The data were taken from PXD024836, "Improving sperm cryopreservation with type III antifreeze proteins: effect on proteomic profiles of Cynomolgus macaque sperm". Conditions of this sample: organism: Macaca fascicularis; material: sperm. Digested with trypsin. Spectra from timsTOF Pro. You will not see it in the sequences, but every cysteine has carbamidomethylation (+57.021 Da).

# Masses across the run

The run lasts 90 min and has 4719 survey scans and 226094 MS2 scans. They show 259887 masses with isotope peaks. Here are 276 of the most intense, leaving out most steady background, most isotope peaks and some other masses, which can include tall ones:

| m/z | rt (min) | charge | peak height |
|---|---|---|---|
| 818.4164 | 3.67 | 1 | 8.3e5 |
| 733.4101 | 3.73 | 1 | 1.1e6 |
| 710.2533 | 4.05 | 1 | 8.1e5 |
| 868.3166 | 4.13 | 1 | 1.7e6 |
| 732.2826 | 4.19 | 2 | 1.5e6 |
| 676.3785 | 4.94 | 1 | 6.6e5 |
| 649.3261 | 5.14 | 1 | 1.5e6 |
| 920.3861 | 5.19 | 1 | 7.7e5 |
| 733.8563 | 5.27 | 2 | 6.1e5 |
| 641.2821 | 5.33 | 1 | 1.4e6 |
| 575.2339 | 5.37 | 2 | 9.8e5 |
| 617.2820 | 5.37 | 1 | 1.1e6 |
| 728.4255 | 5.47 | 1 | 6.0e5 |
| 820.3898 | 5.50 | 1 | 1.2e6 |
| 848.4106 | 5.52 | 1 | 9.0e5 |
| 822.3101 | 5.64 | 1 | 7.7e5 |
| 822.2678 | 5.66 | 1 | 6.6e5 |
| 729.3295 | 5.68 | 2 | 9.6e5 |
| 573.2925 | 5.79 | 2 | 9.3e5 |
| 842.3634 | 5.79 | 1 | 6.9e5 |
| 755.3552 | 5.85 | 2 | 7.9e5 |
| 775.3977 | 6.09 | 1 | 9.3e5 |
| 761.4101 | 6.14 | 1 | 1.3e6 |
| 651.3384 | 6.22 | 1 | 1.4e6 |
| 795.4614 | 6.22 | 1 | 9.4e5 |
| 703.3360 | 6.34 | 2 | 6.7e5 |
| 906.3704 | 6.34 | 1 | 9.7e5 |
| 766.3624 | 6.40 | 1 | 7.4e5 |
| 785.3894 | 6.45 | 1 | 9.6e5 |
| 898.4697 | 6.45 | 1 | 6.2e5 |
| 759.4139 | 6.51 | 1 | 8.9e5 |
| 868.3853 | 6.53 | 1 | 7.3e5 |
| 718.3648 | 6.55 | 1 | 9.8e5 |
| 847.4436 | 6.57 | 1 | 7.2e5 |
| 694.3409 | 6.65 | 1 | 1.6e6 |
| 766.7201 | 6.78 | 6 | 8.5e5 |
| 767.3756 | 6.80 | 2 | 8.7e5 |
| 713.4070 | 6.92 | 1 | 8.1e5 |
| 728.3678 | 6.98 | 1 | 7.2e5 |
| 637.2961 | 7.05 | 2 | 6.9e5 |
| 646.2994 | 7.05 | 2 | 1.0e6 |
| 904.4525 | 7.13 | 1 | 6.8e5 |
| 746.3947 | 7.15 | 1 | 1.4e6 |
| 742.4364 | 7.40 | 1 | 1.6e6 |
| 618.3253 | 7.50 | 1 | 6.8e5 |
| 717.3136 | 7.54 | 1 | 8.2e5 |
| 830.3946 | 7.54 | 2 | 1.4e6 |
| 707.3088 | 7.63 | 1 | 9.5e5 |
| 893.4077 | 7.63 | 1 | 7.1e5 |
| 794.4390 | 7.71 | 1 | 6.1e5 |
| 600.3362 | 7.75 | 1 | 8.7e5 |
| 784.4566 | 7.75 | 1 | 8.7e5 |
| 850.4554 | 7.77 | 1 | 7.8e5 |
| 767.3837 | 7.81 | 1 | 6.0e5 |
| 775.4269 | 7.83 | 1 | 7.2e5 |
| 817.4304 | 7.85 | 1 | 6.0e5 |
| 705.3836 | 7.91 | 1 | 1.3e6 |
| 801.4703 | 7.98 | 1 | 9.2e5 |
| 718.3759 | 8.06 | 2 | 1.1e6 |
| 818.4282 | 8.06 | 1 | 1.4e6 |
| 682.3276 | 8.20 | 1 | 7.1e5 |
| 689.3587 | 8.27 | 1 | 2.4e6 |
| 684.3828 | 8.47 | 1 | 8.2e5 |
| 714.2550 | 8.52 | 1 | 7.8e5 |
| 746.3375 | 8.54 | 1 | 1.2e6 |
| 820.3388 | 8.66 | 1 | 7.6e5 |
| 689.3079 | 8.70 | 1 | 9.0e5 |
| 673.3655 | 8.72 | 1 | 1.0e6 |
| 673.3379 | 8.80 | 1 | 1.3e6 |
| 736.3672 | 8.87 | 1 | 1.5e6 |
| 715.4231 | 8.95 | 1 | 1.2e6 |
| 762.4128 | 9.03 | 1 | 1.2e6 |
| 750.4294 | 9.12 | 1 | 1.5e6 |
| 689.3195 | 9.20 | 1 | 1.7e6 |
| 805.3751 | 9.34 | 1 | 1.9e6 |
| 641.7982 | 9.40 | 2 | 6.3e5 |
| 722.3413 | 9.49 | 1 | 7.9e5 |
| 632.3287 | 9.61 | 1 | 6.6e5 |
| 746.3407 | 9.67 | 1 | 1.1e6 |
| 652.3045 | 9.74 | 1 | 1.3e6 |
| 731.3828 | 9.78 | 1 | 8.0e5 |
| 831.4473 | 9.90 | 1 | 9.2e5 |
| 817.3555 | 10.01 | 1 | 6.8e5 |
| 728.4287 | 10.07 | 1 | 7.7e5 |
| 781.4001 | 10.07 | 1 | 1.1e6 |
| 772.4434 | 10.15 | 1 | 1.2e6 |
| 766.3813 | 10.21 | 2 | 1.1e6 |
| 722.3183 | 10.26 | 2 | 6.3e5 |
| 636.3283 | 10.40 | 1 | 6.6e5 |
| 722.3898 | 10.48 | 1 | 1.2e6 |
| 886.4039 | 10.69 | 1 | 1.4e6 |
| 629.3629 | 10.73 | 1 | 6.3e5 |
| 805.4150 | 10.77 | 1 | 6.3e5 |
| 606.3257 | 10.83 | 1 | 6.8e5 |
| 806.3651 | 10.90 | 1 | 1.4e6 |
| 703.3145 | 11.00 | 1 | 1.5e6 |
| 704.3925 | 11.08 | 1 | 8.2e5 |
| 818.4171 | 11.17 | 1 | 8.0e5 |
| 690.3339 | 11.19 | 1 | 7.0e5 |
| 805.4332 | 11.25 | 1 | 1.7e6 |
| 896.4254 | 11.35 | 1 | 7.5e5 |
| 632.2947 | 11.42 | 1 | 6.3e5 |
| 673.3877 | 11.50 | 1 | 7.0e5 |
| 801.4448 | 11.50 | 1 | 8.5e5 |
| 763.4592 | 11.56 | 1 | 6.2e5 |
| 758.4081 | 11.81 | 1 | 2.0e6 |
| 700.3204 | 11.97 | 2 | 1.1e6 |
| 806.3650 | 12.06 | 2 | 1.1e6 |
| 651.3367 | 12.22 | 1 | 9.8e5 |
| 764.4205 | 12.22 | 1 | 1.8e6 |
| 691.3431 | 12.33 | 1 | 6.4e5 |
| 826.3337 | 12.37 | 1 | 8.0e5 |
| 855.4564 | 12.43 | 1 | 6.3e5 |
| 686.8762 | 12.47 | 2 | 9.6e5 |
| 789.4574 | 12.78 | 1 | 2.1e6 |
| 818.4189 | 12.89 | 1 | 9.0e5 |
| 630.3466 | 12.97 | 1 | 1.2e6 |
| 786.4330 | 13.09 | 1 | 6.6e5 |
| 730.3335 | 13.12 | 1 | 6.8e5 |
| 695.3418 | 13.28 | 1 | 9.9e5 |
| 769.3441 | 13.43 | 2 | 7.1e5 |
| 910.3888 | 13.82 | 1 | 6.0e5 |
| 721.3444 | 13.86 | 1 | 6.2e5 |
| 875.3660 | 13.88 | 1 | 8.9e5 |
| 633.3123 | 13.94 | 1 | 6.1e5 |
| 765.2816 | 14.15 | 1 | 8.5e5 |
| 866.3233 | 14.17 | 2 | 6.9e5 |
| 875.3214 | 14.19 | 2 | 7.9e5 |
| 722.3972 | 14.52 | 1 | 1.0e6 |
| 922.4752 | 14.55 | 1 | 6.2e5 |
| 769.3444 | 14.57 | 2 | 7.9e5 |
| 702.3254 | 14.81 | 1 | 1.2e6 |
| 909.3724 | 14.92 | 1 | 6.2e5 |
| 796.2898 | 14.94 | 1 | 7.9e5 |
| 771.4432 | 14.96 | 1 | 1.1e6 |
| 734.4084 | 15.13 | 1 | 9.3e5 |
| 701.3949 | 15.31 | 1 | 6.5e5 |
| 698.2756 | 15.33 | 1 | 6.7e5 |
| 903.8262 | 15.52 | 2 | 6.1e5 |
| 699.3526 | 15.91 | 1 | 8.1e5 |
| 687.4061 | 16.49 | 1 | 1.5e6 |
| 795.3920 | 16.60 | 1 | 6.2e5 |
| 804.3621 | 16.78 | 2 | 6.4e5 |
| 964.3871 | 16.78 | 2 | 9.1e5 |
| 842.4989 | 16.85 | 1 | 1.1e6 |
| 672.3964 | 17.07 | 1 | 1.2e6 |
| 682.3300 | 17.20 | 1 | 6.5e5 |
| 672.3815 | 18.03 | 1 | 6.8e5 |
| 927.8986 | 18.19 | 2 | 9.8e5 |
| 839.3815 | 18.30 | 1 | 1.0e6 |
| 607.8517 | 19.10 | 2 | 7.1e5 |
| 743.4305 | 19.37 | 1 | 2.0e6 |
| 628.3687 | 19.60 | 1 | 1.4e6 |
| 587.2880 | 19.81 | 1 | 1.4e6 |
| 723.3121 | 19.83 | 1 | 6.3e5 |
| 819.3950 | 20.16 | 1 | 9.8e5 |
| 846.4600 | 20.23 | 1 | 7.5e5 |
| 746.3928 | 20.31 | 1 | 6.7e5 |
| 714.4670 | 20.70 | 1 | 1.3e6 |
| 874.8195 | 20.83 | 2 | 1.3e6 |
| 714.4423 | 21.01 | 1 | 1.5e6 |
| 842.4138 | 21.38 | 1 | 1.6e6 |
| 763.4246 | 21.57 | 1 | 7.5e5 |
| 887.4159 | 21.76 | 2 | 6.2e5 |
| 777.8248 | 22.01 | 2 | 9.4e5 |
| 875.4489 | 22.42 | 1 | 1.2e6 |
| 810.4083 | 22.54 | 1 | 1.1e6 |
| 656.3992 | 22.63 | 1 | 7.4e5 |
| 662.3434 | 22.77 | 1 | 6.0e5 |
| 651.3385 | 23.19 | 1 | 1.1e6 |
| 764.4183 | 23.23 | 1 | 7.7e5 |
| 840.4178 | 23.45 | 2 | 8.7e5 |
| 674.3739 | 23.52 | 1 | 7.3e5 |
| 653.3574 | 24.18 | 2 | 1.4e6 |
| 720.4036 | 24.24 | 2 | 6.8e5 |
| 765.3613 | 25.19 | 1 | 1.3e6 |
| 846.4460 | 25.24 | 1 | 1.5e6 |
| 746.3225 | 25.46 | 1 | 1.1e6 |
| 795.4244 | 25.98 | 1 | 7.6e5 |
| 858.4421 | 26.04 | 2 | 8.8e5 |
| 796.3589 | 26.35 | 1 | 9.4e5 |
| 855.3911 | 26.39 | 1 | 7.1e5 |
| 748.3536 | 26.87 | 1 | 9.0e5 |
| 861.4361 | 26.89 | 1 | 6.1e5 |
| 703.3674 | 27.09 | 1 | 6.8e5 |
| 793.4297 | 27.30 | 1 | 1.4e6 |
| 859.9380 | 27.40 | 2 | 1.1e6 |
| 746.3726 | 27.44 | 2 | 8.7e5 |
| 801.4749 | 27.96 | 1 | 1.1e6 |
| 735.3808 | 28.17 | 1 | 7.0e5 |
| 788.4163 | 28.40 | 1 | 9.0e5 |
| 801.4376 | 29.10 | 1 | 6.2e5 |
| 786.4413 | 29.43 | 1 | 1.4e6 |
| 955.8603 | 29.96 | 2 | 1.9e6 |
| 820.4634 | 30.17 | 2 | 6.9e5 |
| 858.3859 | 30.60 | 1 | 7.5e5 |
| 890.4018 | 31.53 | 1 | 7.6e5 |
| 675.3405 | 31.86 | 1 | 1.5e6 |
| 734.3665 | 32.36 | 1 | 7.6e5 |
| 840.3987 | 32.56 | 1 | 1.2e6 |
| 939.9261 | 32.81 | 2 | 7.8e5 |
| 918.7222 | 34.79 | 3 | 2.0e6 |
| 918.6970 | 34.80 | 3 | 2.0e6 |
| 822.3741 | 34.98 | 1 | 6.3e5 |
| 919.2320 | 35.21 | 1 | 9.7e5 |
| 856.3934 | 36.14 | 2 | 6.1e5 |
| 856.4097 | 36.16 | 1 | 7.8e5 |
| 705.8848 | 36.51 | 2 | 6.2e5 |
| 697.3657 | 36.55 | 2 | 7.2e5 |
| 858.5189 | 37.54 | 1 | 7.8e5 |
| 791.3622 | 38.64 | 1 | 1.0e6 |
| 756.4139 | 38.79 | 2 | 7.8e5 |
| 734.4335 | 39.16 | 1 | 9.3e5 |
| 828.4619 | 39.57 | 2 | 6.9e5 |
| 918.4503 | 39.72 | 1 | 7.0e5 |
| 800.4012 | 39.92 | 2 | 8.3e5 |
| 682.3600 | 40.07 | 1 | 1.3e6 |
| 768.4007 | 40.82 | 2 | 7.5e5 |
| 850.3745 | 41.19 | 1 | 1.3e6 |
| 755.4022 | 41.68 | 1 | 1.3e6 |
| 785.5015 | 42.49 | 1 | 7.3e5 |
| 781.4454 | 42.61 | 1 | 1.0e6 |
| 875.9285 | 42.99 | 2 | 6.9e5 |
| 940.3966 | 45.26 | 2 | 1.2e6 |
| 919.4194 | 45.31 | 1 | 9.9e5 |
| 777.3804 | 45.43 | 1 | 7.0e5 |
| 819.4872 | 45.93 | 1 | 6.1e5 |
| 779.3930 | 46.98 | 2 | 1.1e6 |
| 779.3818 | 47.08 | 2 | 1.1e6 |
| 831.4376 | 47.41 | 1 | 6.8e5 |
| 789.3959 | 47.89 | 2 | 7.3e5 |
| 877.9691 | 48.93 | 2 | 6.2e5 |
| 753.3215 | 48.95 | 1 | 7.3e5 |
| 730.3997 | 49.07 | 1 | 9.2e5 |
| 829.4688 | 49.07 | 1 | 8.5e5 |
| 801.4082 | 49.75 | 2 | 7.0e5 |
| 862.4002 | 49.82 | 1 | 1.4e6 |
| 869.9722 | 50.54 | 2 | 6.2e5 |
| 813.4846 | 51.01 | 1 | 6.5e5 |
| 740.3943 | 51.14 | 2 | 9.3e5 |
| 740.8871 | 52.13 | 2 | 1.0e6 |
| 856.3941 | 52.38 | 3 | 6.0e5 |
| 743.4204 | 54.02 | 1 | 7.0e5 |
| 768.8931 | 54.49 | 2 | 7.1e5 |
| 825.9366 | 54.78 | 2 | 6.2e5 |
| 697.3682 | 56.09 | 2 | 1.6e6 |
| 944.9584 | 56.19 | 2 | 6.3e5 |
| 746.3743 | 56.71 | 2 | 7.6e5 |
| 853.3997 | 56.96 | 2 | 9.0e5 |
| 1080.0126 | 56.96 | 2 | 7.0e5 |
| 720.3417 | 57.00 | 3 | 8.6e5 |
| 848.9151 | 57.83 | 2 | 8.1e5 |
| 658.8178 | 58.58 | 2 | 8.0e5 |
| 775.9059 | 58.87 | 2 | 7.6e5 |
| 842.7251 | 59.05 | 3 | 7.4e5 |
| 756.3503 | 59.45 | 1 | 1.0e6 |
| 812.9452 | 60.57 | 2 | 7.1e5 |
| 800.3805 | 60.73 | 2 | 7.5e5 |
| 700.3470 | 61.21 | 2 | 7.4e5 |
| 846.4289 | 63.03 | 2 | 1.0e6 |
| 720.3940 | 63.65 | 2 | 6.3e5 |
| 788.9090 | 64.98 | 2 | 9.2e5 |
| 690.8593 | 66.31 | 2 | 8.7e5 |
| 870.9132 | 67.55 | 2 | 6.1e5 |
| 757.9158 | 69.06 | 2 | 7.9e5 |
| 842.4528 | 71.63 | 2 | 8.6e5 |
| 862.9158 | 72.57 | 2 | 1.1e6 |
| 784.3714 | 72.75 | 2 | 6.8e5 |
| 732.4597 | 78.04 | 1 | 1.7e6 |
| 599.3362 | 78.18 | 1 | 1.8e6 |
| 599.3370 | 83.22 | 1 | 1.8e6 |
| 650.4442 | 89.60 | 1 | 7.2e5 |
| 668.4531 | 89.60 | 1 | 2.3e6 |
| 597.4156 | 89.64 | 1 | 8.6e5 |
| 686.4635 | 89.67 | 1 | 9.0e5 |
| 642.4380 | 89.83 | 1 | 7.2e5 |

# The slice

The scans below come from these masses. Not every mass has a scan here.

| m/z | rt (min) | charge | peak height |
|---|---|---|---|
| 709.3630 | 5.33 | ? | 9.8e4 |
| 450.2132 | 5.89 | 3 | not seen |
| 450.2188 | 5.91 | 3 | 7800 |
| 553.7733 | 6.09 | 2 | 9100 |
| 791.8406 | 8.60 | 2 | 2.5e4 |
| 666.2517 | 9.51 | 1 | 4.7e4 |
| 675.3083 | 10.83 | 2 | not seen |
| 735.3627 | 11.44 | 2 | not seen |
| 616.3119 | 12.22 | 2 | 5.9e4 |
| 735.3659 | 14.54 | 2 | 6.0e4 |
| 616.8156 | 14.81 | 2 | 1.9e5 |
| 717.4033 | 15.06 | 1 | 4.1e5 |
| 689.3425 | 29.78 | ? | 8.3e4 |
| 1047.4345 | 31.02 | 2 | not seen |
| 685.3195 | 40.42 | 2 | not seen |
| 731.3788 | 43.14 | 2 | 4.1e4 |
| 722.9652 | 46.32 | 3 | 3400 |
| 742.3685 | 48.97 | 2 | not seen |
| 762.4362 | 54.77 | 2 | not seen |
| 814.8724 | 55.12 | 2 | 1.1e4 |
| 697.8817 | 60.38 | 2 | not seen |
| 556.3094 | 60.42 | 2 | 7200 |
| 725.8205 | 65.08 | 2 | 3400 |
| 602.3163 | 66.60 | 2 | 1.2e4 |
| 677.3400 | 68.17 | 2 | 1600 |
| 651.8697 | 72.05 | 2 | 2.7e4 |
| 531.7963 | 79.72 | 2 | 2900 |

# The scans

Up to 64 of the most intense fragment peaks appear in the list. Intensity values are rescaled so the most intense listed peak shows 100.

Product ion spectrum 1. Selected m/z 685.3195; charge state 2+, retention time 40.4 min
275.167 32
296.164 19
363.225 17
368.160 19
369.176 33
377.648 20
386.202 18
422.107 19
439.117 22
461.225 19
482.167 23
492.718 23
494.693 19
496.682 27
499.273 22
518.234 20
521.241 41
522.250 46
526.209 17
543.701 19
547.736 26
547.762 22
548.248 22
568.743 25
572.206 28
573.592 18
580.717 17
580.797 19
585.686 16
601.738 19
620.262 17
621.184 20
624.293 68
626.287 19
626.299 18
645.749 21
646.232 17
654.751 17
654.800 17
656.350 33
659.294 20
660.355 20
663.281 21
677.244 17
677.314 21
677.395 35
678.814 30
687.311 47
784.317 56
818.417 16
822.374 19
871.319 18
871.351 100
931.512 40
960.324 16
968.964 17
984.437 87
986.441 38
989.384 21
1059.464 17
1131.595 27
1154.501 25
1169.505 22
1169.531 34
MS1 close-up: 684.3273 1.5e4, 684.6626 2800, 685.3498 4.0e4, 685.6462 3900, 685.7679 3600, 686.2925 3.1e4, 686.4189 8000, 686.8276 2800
Assigned peaks: 461.225 (y(4)), 624.293 (y(5)), 784.317 (y(6)), 871.351 (y(7)), 984.437 (y(8)), 492.718 (y(8)^2+), 1169.531 (y(10)), 386.202 (b(4)), 499.273 (b(5)), 547.736 (y(9)-18^2+), 548.248 (y(9)-17^2+), 626.287 (y(11)-17^2+), 369.176 (b(4)-17)
First choice: TVGQLSCYDQAK (0.85)

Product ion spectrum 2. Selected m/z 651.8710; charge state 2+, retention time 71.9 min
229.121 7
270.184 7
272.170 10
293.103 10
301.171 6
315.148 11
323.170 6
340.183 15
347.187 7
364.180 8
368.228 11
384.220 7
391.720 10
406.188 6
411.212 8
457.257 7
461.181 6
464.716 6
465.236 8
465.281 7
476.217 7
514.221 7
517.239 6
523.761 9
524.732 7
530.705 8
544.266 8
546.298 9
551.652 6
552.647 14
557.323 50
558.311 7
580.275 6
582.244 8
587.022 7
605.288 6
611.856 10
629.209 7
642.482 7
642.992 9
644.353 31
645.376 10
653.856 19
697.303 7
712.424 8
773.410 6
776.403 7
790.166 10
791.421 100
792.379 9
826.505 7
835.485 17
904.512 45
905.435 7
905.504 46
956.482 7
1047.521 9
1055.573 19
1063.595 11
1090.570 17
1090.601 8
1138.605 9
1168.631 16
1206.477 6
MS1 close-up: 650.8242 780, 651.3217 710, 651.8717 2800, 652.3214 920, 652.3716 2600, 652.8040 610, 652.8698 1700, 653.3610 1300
Assigned peaks: 347.187 (y(3)), 557.323 (y(5)), 644.353 (y(6)), 791.421 (y(7)), 904.512 (y(8)), 1090.601 (y(9)), 773.410 (y(7)-18), 1138.605 (b(10)-18), 340.183 (internal PIE)
First choice: VLWIFSPIEAK (0.99)

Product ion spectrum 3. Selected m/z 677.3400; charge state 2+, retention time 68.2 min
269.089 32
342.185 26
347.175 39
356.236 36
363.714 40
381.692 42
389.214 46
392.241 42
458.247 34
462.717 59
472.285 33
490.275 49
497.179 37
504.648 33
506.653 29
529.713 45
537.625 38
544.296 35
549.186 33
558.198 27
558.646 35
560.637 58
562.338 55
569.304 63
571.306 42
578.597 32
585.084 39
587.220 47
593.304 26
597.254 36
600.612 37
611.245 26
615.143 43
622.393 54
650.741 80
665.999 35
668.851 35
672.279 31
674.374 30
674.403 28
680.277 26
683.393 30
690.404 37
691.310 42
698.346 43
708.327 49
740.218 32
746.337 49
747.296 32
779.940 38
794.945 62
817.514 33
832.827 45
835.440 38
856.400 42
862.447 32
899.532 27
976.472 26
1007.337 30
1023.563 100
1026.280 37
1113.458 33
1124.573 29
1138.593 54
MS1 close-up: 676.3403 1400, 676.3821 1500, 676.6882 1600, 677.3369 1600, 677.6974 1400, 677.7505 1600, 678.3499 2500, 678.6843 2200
Assigned peaks: 569.304 (y(4)), 1023.563 (y(8)), 1138.593 (y(9))
First choice: NTDPMLLQFFK (0.60)

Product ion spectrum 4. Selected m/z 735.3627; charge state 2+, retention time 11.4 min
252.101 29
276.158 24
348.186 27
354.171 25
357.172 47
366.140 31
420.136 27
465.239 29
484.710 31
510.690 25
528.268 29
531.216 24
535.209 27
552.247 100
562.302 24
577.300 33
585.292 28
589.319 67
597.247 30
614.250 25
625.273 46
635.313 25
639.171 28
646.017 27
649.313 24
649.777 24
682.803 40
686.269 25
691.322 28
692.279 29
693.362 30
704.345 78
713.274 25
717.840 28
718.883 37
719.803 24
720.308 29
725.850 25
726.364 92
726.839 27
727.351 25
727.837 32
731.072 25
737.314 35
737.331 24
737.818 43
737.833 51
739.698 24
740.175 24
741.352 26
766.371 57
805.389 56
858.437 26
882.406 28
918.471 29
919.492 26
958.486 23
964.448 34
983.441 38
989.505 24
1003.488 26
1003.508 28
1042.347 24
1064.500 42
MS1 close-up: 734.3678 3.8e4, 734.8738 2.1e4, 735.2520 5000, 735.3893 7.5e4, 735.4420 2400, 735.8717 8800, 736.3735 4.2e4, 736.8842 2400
Assigned peaks: 589.319 (y(5)), 704.345 (y(6)), 805.389 (y(7)), 918.471 (y(8)), 585.292 (y(10)^2+), 552.247 (b(5)), 766.371 (b(7)), 535.209 (b(5)-17), 726.839 (parent-17^2+)
First choice: VSNHNLTDTVQNK (0.45)

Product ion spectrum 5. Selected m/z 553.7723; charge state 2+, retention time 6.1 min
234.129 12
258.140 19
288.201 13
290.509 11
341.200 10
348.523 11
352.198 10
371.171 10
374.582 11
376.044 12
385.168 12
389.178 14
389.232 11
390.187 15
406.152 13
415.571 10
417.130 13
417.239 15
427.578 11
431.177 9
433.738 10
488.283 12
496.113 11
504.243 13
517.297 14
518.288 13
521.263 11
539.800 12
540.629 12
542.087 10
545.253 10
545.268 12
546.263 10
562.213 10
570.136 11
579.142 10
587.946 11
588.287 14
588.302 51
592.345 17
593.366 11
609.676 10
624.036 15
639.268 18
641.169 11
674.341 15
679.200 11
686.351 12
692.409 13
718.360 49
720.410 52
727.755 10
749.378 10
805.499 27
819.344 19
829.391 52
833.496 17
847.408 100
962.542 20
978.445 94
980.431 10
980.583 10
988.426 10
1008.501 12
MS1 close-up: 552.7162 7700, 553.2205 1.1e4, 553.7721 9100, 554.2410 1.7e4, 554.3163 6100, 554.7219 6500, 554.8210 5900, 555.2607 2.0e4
Assigned peaks: 288.201 (y(2)), 417.239 (y(3)), 488.283 (y(4)), 718.360 (y(6)), 847.408 (y(7)), 978.445 (y(8)), 389.178 (b(3)), 819.344 (b(7)), 829.391 (y(7)-18), 371.171 (b(3)-18), 545.268 (parent-17^2+)
First choice: KMETEAELR (0.99)

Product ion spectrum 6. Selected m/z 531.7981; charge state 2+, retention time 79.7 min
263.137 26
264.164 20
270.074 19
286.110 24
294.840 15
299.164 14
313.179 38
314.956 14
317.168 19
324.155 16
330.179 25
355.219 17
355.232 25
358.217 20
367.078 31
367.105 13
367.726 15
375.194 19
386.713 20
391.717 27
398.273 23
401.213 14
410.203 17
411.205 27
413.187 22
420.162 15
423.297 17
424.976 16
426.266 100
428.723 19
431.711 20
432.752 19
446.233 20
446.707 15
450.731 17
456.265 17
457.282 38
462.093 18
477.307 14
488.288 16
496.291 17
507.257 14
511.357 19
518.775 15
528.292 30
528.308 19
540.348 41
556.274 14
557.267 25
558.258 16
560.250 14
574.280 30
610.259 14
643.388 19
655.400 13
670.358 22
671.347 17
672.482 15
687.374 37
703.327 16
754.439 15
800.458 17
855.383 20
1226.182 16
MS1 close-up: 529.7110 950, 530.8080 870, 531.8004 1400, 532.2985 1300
Assigned peaks: 263.137 (y(2)), 410.203 (y(3)), 355.232 (b(3)), 426.266 (b(4)), 800.458 (b(7)), 398.273 (a(4))
First choice: ILQAINFPF (0.55)

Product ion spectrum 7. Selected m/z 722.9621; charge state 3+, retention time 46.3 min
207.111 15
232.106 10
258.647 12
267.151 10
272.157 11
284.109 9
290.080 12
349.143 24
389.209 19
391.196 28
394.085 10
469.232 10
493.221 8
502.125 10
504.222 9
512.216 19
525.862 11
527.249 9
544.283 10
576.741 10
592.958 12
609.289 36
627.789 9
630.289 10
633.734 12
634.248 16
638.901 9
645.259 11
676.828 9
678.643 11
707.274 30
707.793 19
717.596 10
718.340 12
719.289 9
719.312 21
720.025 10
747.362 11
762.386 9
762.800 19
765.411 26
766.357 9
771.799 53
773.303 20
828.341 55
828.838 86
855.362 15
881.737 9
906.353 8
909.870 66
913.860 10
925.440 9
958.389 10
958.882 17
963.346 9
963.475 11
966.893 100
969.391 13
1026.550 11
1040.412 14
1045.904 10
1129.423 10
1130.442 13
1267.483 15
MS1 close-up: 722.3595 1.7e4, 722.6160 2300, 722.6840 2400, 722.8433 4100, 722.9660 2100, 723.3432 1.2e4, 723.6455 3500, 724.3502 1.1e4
Assigned peaks: 389.209 (y(3)), 609.289 (y(5)), 855.362 (y(7)), 969.391 (y(8)), 1129.423 (y(9)), 707.274 (y(11)^2+), 771.799 (y(12)^2+), 828.341 (y(13)^2+), 909.870 (y(14)^2+), 966.893 (y(15)^2+), 1040.412 (y(16)^2+), 349.143 (b(3)), 762.800 (y(12)-18^2+), 958.389 (y(15)-17^2+), 207.111 (a(2)), 828.838 (y(13)^2+ isotope)
First choice: SFNYIEFHCNMDGYVDR (0.99)

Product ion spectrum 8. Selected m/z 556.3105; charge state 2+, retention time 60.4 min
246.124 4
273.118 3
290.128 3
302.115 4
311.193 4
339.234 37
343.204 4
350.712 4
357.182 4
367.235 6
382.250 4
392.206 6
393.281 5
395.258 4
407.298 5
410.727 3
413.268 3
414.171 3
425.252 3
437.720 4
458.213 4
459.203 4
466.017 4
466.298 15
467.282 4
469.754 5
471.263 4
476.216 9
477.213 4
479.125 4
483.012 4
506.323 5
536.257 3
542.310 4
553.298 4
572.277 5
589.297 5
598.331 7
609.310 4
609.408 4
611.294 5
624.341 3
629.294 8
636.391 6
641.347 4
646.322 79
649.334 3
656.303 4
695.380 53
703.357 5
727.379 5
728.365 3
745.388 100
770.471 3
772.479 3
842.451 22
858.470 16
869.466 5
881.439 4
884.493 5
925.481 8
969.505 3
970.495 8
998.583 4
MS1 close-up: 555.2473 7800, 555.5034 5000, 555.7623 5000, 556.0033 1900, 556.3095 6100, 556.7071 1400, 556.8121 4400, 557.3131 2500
Assigned peaks: 476.216 (y(3)), 589.297 (y(4)), 646.322 (y(5)), 745.388 (y(6)), 858.470 (y(7)), 471.263 (y(8)^2+), 367.235 (b(4)), 466.298 (b(5)), 636.391 (b(7)), 273.118 (y(2)-17), 458.213 (y(3)-18), 572.277 (y(4)-17), 629.294 (y(5)-17), 727.379 (y(6)-18), 728.365 (y(6)-17), 339.234 (a(4))
First choice: GLT[Dehydrated]LVGLWDR (0.90)

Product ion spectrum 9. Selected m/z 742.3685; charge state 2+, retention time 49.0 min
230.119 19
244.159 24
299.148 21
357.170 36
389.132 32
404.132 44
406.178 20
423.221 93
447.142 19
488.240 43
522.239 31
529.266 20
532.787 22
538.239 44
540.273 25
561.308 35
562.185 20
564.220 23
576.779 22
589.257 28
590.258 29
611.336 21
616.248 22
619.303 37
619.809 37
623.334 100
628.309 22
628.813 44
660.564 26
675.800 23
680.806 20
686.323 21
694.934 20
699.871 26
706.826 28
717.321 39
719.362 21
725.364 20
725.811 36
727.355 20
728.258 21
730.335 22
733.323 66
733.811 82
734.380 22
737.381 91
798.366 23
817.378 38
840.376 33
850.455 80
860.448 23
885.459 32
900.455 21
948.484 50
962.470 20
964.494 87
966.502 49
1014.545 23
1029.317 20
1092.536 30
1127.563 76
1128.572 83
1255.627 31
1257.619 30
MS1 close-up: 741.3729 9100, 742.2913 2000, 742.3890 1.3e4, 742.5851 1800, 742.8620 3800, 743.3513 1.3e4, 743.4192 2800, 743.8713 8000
Assigned peaks: 423.221 (y(3)), 623.334 (y(5)), 737.381 (y(6)), 850.455 (y(7)), 964.494 (y(8)), 1127.563 (y(9)), 1255.627 (y(10)), 628.309 (y(10)^2+), 357.170 (b(3)), 719.362 (y(6)-18), 619.303 (y(10)-18^2+), 619.809 (y(10)-17^2+), 730.335 (b(6)-17), 1128.572 (y(9) isotope)
First choice: VEQYNLNSLFEK (0.99)

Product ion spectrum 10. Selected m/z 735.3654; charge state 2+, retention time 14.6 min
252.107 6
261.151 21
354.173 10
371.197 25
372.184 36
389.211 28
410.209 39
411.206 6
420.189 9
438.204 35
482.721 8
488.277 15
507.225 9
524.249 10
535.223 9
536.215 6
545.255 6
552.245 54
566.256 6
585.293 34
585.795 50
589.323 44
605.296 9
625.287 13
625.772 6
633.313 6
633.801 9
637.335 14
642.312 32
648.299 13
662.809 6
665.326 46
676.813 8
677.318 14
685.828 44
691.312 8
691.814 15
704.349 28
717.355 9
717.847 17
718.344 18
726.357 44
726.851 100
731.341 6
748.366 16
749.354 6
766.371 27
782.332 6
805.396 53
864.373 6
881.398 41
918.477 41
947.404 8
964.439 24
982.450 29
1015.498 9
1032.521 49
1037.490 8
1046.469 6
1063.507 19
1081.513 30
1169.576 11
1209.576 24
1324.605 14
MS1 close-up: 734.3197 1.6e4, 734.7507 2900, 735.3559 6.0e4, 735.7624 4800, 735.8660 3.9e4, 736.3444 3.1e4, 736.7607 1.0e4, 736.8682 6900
Assigned peaks: 261.151 (y(2)), 389.211 (y(3)), 488.277 (y(4)), 589.323 (y(5)), 704.349 (y(6)), 805.396 (y(7)), 918.477 (y(8)), 1032.521 (y(9)), 1169.576 (y(10)), 585.293 (y(10)^2+), 642.312 (y(11)^2+), 685.828 (y(12)^2+), 438.204 (b(4)), 552.245 (b(5)), 665.326 (b(6)), 766.371 (b(7)), 881.398 (b(8)), 982.450 (b(9)), 1081.513 (b(10)), 1209.576 (b(11)), 371.197 (y(3)-18), 372.184 (y(3)-17), 1015.498 (y(9)-17), 633.313 (y(11)-18^2+), 633.801 (y(11)-17^2+), 677.318 (y(12)-17^2+), 420.189 (b(4)-18), 535.223 (b(5)-17), 648.299 (b(6)-17), 748.366 (b(7)-18), 749.354 (b(7)-17), 864.373 (b(8)-17), 964.439 (b(9)-18), 482.721 (b(9)-18^2+), 1063.507 (b(10)-18), 410.209 (a(4)), 524.249 (a(5)), 637.335 (a(6)), 726.357 (parent-18^2+), 726.851 (parent-17^2+), 252.107 (internal NH)
First choice: VSNHNLTDTVQNK (0.99)

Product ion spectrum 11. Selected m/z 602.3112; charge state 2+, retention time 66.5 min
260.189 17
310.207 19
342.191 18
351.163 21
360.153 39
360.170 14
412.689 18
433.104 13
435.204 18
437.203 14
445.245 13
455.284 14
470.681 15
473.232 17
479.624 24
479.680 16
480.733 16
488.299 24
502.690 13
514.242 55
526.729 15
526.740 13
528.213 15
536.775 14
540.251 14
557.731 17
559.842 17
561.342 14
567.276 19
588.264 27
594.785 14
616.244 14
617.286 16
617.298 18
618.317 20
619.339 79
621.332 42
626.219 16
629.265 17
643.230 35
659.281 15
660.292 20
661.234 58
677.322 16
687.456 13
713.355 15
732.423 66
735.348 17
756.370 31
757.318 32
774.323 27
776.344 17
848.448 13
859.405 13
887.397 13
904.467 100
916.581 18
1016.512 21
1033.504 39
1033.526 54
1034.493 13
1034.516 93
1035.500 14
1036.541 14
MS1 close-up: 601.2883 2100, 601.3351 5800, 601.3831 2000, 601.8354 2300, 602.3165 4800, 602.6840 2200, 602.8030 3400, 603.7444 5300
Assigned peaks: 488.299 (y(4)), 619.339 (y(5)), 732.423 (y(6)), 904.467 (y(8)), 1033.504 (y(9)), 360.153 (internal DLM)
First choice: GIEGDLMDLIK (0.99)

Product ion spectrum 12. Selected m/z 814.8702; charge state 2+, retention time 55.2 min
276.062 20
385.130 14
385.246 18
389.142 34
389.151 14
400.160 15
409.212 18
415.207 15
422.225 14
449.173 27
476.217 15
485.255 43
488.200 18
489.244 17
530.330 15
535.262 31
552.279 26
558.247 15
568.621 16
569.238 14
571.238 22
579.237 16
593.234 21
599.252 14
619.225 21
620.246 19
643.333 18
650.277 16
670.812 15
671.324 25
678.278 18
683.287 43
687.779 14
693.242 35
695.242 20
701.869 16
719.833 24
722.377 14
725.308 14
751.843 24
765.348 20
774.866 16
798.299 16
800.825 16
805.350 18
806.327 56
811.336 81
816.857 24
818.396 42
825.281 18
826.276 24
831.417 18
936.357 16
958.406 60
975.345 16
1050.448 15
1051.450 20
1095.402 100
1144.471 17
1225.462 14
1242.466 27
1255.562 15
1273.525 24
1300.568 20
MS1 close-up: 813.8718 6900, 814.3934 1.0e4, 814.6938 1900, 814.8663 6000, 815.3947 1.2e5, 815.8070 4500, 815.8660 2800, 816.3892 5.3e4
Assigned peaks: 409.212 (y(3)), 569.238 (y(4)), 683.287 (y(5)), 811.336 (y(6)), 958.406 (y(7)), 1144.471 (y(8)), 1273.525 (y(9)), 485.255 (b(4)), 671.324 (b(5)), 818.396 (b(6)), 643.333 (a(5)), 558.247 (internal LEEW)
First choice: LLEEWFQNCYAR (0.99)

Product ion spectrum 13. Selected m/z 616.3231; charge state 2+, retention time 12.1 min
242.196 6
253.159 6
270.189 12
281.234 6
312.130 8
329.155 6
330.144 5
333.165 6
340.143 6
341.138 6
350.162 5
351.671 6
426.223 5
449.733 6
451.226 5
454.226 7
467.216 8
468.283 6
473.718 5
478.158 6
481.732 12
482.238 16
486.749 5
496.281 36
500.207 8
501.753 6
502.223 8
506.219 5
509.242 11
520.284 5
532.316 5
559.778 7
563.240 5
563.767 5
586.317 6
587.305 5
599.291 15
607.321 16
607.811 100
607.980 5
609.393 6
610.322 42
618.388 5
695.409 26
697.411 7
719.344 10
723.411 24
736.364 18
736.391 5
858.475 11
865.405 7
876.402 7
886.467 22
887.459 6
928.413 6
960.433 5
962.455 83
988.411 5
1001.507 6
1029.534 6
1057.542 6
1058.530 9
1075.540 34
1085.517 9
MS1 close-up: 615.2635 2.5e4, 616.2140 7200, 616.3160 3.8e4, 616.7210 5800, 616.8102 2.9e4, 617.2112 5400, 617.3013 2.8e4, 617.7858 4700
Assigned peaks: 509.242 (y(4)), 736.364 (y(6)), 865.405 (y(7)), 962.455 (y(8)), 481.732 (y(8)^2+), 1075.540 (y(9)), 270.189 (b(2)), 496.281 (b(4)), 610.322 (b(5)), 723.411 (b(6)), 886.467 (b(7)), 329.155 (y(3)-17), 719.344 (y(6)-17), 242.196 (a(2)), 695.409 (a(6)), 858.475 (a(7)), 607.321 (parent-18^2+), 607.811 (parent-17^2+), 454.226 (internal LPEN)
First choice: RLPENLYNGR (0.99)

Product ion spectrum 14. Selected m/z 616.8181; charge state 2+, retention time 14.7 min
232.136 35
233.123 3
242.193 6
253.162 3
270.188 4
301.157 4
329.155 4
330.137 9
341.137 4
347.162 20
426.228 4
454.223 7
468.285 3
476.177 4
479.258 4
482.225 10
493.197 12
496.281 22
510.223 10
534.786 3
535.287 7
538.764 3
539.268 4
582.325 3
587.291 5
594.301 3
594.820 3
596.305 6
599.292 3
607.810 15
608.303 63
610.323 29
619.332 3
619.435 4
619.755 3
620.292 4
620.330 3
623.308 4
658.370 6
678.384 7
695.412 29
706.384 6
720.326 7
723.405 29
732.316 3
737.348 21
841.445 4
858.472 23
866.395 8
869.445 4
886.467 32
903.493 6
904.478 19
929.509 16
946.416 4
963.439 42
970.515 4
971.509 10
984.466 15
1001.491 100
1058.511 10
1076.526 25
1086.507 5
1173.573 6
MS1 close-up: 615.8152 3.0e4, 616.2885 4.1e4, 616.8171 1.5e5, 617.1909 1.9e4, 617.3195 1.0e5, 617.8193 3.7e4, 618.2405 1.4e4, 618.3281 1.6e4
Relative to scan 13, this peptide measures about 0.99 Da heavier. Recurring here: that scan's b(2), b(4), b(5), b(6) and b(7). Moved by the same mass, divided by the ion's charge: that scan's y(4) to 510.223, y(6) to 737.348, y(7) to 866.395, y(8) to 963.439, y(8)^2+ to 482.225.
Assigned peaks: 232.136 (y(2)), 347.162 (y(3)), 510.223 (y(4)), 623.308 (y(5)), 737.348 (y(6)), 866.395 (y(7)), 963.439 (y(8)), 482.225 (y(8)^2+), 1076.526 (y(9)), 538.764 (y(9)^2+), 270.188 (b(2)), 496.281 (b(4)), 610.323 (b(5)), 723.405 (b(6)), 886.467 (b(7)), 1001.491 (b(8)), 1058.511 (b(9)), 329.155 (y(3)-18), 330.137 (y(3)-17), 493.197 (y(4)-17), 720.326 (y(6)-17), 946.416 (y(8)-17), 253.162 (b(2)-17), 479.258 (b(4)-17), 706.384 (b(6)-17), 869.445 (b(7)-17), 984.466 (b(8)-17), 242.193 (a(2)), 468.285 (a(4)), 582.325 (a(5)), 695.412 (a(6)), 858.472 (a(7)), 607.810 (parent-18^2+), 608.303 (parent-17^2+), 454.223 (internal LPEN), 539.268 (y(9)^2+ isotope)
First choice: RLPENLYN[Deamidated]GR (0.99)

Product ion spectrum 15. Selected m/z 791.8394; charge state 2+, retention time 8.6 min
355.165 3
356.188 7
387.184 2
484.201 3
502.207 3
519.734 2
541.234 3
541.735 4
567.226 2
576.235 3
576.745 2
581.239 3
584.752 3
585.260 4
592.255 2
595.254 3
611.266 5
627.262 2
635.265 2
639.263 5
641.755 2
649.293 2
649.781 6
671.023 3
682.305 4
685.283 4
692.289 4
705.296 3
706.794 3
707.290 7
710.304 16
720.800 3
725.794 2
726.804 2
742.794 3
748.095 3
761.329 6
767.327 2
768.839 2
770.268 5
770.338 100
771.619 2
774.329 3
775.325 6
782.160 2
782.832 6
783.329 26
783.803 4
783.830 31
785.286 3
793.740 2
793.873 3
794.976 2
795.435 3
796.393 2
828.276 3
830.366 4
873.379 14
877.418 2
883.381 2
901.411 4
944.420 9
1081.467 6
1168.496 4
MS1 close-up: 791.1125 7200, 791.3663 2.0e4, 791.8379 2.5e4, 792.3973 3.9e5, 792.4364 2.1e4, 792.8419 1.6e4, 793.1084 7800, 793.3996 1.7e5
Assigned peaks: no assignments
First choice: not identified

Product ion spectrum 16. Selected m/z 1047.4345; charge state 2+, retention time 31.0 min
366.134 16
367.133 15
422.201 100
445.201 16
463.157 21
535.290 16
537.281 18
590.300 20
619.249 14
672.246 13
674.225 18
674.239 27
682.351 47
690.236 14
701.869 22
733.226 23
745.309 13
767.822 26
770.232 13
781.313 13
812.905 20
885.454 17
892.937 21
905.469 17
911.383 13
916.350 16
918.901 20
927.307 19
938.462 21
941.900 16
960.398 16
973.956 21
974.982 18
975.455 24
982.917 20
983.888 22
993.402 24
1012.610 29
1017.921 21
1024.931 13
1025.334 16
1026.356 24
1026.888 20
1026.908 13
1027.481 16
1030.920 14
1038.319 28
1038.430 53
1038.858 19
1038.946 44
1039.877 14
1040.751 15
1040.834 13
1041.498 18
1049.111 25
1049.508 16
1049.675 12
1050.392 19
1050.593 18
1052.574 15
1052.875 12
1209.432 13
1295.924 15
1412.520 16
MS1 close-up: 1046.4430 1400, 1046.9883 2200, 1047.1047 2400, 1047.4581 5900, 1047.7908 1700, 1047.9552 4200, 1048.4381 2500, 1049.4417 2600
Assigned peaks: 422.201 (y(4)), 535.290 (y(5)), 682.351 (y(6)), 982.917 (y(16)^2+), 927.307 (b(7)), 1412.520 (b(11)), 1038.430 (parent-18^2+)
First choice: EEQCQDHQELDFISGMK (0.55)

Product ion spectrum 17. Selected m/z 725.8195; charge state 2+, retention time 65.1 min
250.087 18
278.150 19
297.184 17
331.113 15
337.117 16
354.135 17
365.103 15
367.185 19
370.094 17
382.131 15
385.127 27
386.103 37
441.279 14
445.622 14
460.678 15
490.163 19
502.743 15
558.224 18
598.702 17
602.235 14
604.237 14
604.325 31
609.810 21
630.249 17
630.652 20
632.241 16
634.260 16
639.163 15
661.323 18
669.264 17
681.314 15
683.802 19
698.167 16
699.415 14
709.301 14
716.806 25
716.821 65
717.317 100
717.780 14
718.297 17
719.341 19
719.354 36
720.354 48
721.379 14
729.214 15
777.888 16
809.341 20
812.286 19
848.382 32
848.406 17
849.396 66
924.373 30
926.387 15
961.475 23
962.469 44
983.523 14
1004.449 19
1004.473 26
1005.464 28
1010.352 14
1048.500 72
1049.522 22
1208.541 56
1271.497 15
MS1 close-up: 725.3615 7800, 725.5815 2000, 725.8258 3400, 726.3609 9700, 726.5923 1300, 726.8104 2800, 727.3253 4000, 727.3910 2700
Assigned peaks: 604.325 (y(5)), 719.354 (y(6)), 848.406 (y(7)), 961.475 (y(8)), 1048.500 (y(9)), 1208.541 (y(10)), 490.163 (b(4)), 385.127 (b(3)-18), 386.103 (b(3)-17), 716.821 (parent-18^2+), 717.317 (parent-17^2+)
First choice: QNCSLEDSQIEK (0.99)

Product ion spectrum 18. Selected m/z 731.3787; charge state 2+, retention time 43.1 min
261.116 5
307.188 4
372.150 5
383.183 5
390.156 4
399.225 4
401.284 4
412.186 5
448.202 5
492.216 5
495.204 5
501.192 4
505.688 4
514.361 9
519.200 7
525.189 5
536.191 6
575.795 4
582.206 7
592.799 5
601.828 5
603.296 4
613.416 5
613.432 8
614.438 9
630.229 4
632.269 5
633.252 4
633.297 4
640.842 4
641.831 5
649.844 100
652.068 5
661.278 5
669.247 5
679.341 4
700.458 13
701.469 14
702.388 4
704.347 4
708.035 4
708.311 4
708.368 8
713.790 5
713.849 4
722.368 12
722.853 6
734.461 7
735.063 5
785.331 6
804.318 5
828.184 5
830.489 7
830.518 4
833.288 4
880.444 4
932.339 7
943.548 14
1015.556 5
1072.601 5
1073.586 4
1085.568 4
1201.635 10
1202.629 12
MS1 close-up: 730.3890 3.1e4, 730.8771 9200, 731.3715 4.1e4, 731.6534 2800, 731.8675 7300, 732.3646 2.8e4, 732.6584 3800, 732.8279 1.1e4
Assigned peaks: 401.284 (y(3)), 514.361 (y(4)), 613.432 (y(5)), 700.458 (y(6)), 943.548 (y(8)), 1072.601 (y(9)), 1201.635 (y(10)), 649.844 (y(11)^2+), 261.116 (b(2)), 390.156 (b(3)), 519.200 (b(4)), 633.252 (b(5)), 592.799 (y(10)-17^2+), 640.842 (y(11)-18^2+), 372.150 (b(3)-18), 501.192 (b(4)-18), 722.368 (parent-18^2+), 722.853 (parent-17^2+), 1202.629 (y(10) isotope)
First choice: YPEENESVLLLR (0.99)

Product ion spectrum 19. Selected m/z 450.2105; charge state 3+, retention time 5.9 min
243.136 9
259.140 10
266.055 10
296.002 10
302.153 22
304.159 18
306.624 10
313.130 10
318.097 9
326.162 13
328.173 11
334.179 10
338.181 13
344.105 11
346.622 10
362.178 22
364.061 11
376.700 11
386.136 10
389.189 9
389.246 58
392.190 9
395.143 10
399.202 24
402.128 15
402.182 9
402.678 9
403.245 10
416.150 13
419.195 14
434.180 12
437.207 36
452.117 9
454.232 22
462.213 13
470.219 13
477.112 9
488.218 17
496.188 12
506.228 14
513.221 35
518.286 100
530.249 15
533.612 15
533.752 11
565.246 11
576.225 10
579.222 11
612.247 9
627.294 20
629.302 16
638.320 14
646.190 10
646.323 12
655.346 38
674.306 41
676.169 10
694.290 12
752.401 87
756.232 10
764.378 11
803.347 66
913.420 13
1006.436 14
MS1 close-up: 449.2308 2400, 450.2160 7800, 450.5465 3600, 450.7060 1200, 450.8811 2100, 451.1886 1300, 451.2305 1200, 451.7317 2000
Assigned peaks: 389.246 (y(3)), 518.286 (y(4)), 655.346 (y(5)), 328.173 (y(5)^2+), 752.401 (y(6)), 376.700 (y(6)^2+), 437.207 (b(4)), 694.290 (b(6)), 259.140 (y(2)-17), 638.320 (y(5)-17), 419.195 (b(4)-18), 579.222 (b(5)-18), 395.143 (internal CPH)
First choice: QQPT[Dehydrated]CPHELTR (0.85)

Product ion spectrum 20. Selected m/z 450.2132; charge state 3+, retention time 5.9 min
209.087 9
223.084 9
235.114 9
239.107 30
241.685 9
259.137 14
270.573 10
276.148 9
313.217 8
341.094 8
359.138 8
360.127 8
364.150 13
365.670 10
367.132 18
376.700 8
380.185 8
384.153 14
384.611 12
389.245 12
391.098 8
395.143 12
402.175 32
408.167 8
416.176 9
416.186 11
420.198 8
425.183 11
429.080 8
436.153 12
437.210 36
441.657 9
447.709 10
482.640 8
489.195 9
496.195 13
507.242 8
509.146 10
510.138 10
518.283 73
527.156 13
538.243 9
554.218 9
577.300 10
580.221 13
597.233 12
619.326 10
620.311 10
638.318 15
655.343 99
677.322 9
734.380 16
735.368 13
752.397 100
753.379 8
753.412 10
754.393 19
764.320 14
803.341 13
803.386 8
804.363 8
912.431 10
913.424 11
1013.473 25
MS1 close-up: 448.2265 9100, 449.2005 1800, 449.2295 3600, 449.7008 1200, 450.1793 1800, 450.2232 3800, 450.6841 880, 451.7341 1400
The same neutral mass and time as scan 19, whose b(4), y(3), y(4), y(5), y(6) and y(6)^2+ are here too. So this is probably the same peptide, though this scan can't settle it alone.
Assigned peaks: no assignments
First choice: no peptide assigned

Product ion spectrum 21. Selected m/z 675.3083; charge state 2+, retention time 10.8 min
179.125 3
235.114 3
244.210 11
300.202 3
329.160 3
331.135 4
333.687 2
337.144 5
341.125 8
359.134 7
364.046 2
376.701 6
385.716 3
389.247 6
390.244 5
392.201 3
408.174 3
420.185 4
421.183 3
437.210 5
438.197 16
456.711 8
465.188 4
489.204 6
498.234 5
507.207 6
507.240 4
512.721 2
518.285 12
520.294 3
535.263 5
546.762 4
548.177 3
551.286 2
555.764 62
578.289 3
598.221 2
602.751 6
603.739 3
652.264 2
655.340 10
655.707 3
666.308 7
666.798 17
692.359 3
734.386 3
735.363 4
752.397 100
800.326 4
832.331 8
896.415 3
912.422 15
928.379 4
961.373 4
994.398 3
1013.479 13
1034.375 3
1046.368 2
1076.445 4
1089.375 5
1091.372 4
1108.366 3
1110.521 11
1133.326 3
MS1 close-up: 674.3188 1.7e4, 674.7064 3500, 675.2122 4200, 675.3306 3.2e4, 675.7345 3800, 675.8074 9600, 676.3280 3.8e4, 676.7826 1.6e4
Compared with scan 19, the neutral mass is about 0.99 Da heavier. Shared peaks include that scan's y(3), y(4), y(5), y(6) and y(6)^2+. Shifted by that mass: that scan's b(4) to 438.197.
Assigned peaks: 389.247 (y(3)), 518.285 (y(4)), 655.340 (y(5)), 752.397 (y(6)), 376.701 (y(6)^2+), 912.422 (y(7)), 456.711 (y(7)^2+), 1013.479 (y(8)), 507.240 (y(8)^2+), 1110.521 (y(9)), 555.764 (y(9)^2+), 337.144 (b(3)), 438.197 (b(4)), 598.221 (b(5)), 832.331 (b(7)), 961.373 (b(8)), 734.386 (y(6)-18), 735.363 (y(6)-17), 498.234 (y(8)-18^2+), 546.762 (y(9)-18^2+), 420.185 (b(4)-18), 666.308 (parent-18^2+), 666.798 (parent-17^2+), 235.114 (internal PH), 341.125 (internal PTC-18), 359.134 (internal PTC), 578.289 (internal PHELT)
First choice: [Gln->pyro-Glu]-QQPTCPHELTR (0.99)

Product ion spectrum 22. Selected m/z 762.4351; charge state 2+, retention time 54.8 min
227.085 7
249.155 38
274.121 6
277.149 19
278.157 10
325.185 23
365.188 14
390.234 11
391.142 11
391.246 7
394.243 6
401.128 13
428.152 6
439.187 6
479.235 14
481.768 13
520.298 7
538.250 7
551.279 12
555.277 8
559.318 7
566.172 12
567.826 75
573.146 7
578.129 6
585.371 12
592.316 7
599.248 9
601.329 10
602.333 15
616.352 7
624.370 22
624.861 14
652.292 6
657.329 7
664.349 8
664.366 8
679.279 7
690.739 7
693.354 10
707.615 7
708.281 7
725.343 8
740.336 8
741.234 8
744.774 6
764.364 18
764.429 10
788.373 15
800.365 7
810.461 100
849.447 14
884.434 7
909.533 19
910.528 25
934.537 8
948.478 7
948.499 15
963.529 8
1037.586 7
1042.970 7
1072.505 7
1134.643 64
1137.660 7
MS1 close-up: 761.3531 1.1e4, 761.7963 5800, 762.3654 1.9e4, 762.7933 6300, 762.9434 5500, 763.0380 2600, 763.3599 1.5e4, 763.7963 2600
Assigned peaks: 810.461 (y(7)), 909.533 (y(8)), 1134.643 (y(10)), 567.826 (y(10)^2+), 624.370 (y(11)^2+), 277.149 (b(2)), 390.234 (b(3)), 1037.586 (b(9)), 559.318 (y(10)-17^2+), 249.155 (a(2)), 325.185 (internal PQV), 551.279 (internal PQVPE)
First choice: IYIPQVPEPQVIK (0.90)

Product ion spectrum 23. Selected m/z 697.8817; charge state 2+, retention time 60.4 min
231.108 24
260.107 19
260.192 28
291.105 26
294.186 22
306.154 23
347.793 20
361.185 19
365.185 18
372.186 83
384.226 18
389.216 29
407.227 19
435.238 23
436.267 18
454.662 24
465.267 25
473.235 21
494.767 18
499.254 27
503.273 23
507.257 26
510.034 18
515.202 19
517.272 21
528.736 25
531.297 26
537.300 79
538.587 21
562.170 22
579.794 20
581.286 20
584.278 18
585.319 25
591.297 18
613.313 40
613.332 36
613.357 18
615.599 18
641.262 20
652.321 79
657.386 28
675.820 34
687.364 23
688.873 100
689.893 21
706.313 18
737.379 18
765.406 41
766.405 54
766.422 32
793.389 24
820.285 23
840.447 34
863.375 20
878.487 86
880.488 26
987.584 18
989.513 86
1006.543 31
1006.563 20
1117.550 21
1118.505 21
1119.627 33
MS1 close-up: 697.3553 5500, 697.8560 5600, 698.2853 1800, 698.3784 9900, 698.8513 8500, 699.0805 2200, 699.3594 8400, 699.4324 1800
Assigned peaks: 260.192 (y(2)), 537.300 (y(4)), 652.321 (y(5)), 765.406 (y(6)), 878.487 (y(7)), 1006.563 (y(8)), 1119.627 (y(9)), 389.216 (b(3)), 517.272 (b(4)), 989.513 (y(8)-17), 494.767 (y(8)-18^2+), 372.186 (b(3)-17), 499.254 (b(4)-18), 613.332 (b(5)-17), 840.447 (b(7)-18), 1117.550 (b(9)-18), 688.873 (parent-18^2+)
First choice: QFLQLIDYNIK (0.99)

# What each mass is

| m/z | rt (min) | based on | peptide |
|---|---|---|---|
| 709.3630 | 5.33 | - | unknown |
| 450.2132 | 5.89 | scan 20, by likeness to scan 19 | QQPT[Dehydrated]CPHELTR |
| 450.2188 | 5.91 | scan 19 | QQPT[Dehydrated]CPHELTR |
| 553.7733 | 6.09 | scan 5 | KMETEAELR |
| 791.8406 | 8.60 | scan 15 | unknown |
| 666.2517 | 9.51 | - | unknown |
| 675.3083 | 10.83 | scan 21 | [Gln->pyro-Glu]-QQPTCPHELTR |
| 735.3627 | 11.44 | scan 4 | VSNHNLTDTVQNK (only a guess) |
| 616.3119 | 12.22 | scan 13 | RLPENLYNGR |
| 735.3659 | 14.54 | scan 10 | VSNHNLTDTVQNK |
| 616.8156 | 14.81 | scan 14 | RLPENLYN[Deamidated]GR |
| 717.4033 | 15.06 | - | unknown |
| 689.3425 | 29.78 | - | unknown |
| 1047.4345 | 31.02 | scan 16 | EEQCQDHQELDFISGMK (uncertain) |
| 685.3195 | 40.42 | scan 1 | TVGQLSCYDQAK |
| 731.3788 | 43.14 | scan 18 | YPEENESVLLLR |
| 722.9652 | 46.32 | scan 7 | SFNYIEFHCNMDGYVDR |
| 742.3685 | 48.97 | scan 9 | VEQYNLNSLFEK |
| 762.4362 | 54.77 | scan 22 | IYIPQVPEPQVIK |
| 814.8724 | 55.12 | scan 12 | LLEEWFQNCYAR |
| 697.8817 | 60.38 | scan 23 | QFLQLIDYNIK |
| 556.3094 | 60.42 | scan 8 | GLT[Dehydrated]LVGLWDR |
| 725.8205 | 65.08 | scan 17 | QNCSLEDSQIEK |
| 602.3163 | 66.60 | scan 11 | GIEGDLMDLIK |
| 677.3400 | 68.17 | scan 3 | NTDPMLLQFFK (uncertain) |
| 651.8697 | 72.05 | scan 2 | VLWIFSPIEAK |
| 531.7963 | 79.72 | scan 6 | ILQAINFPF (uncertain) |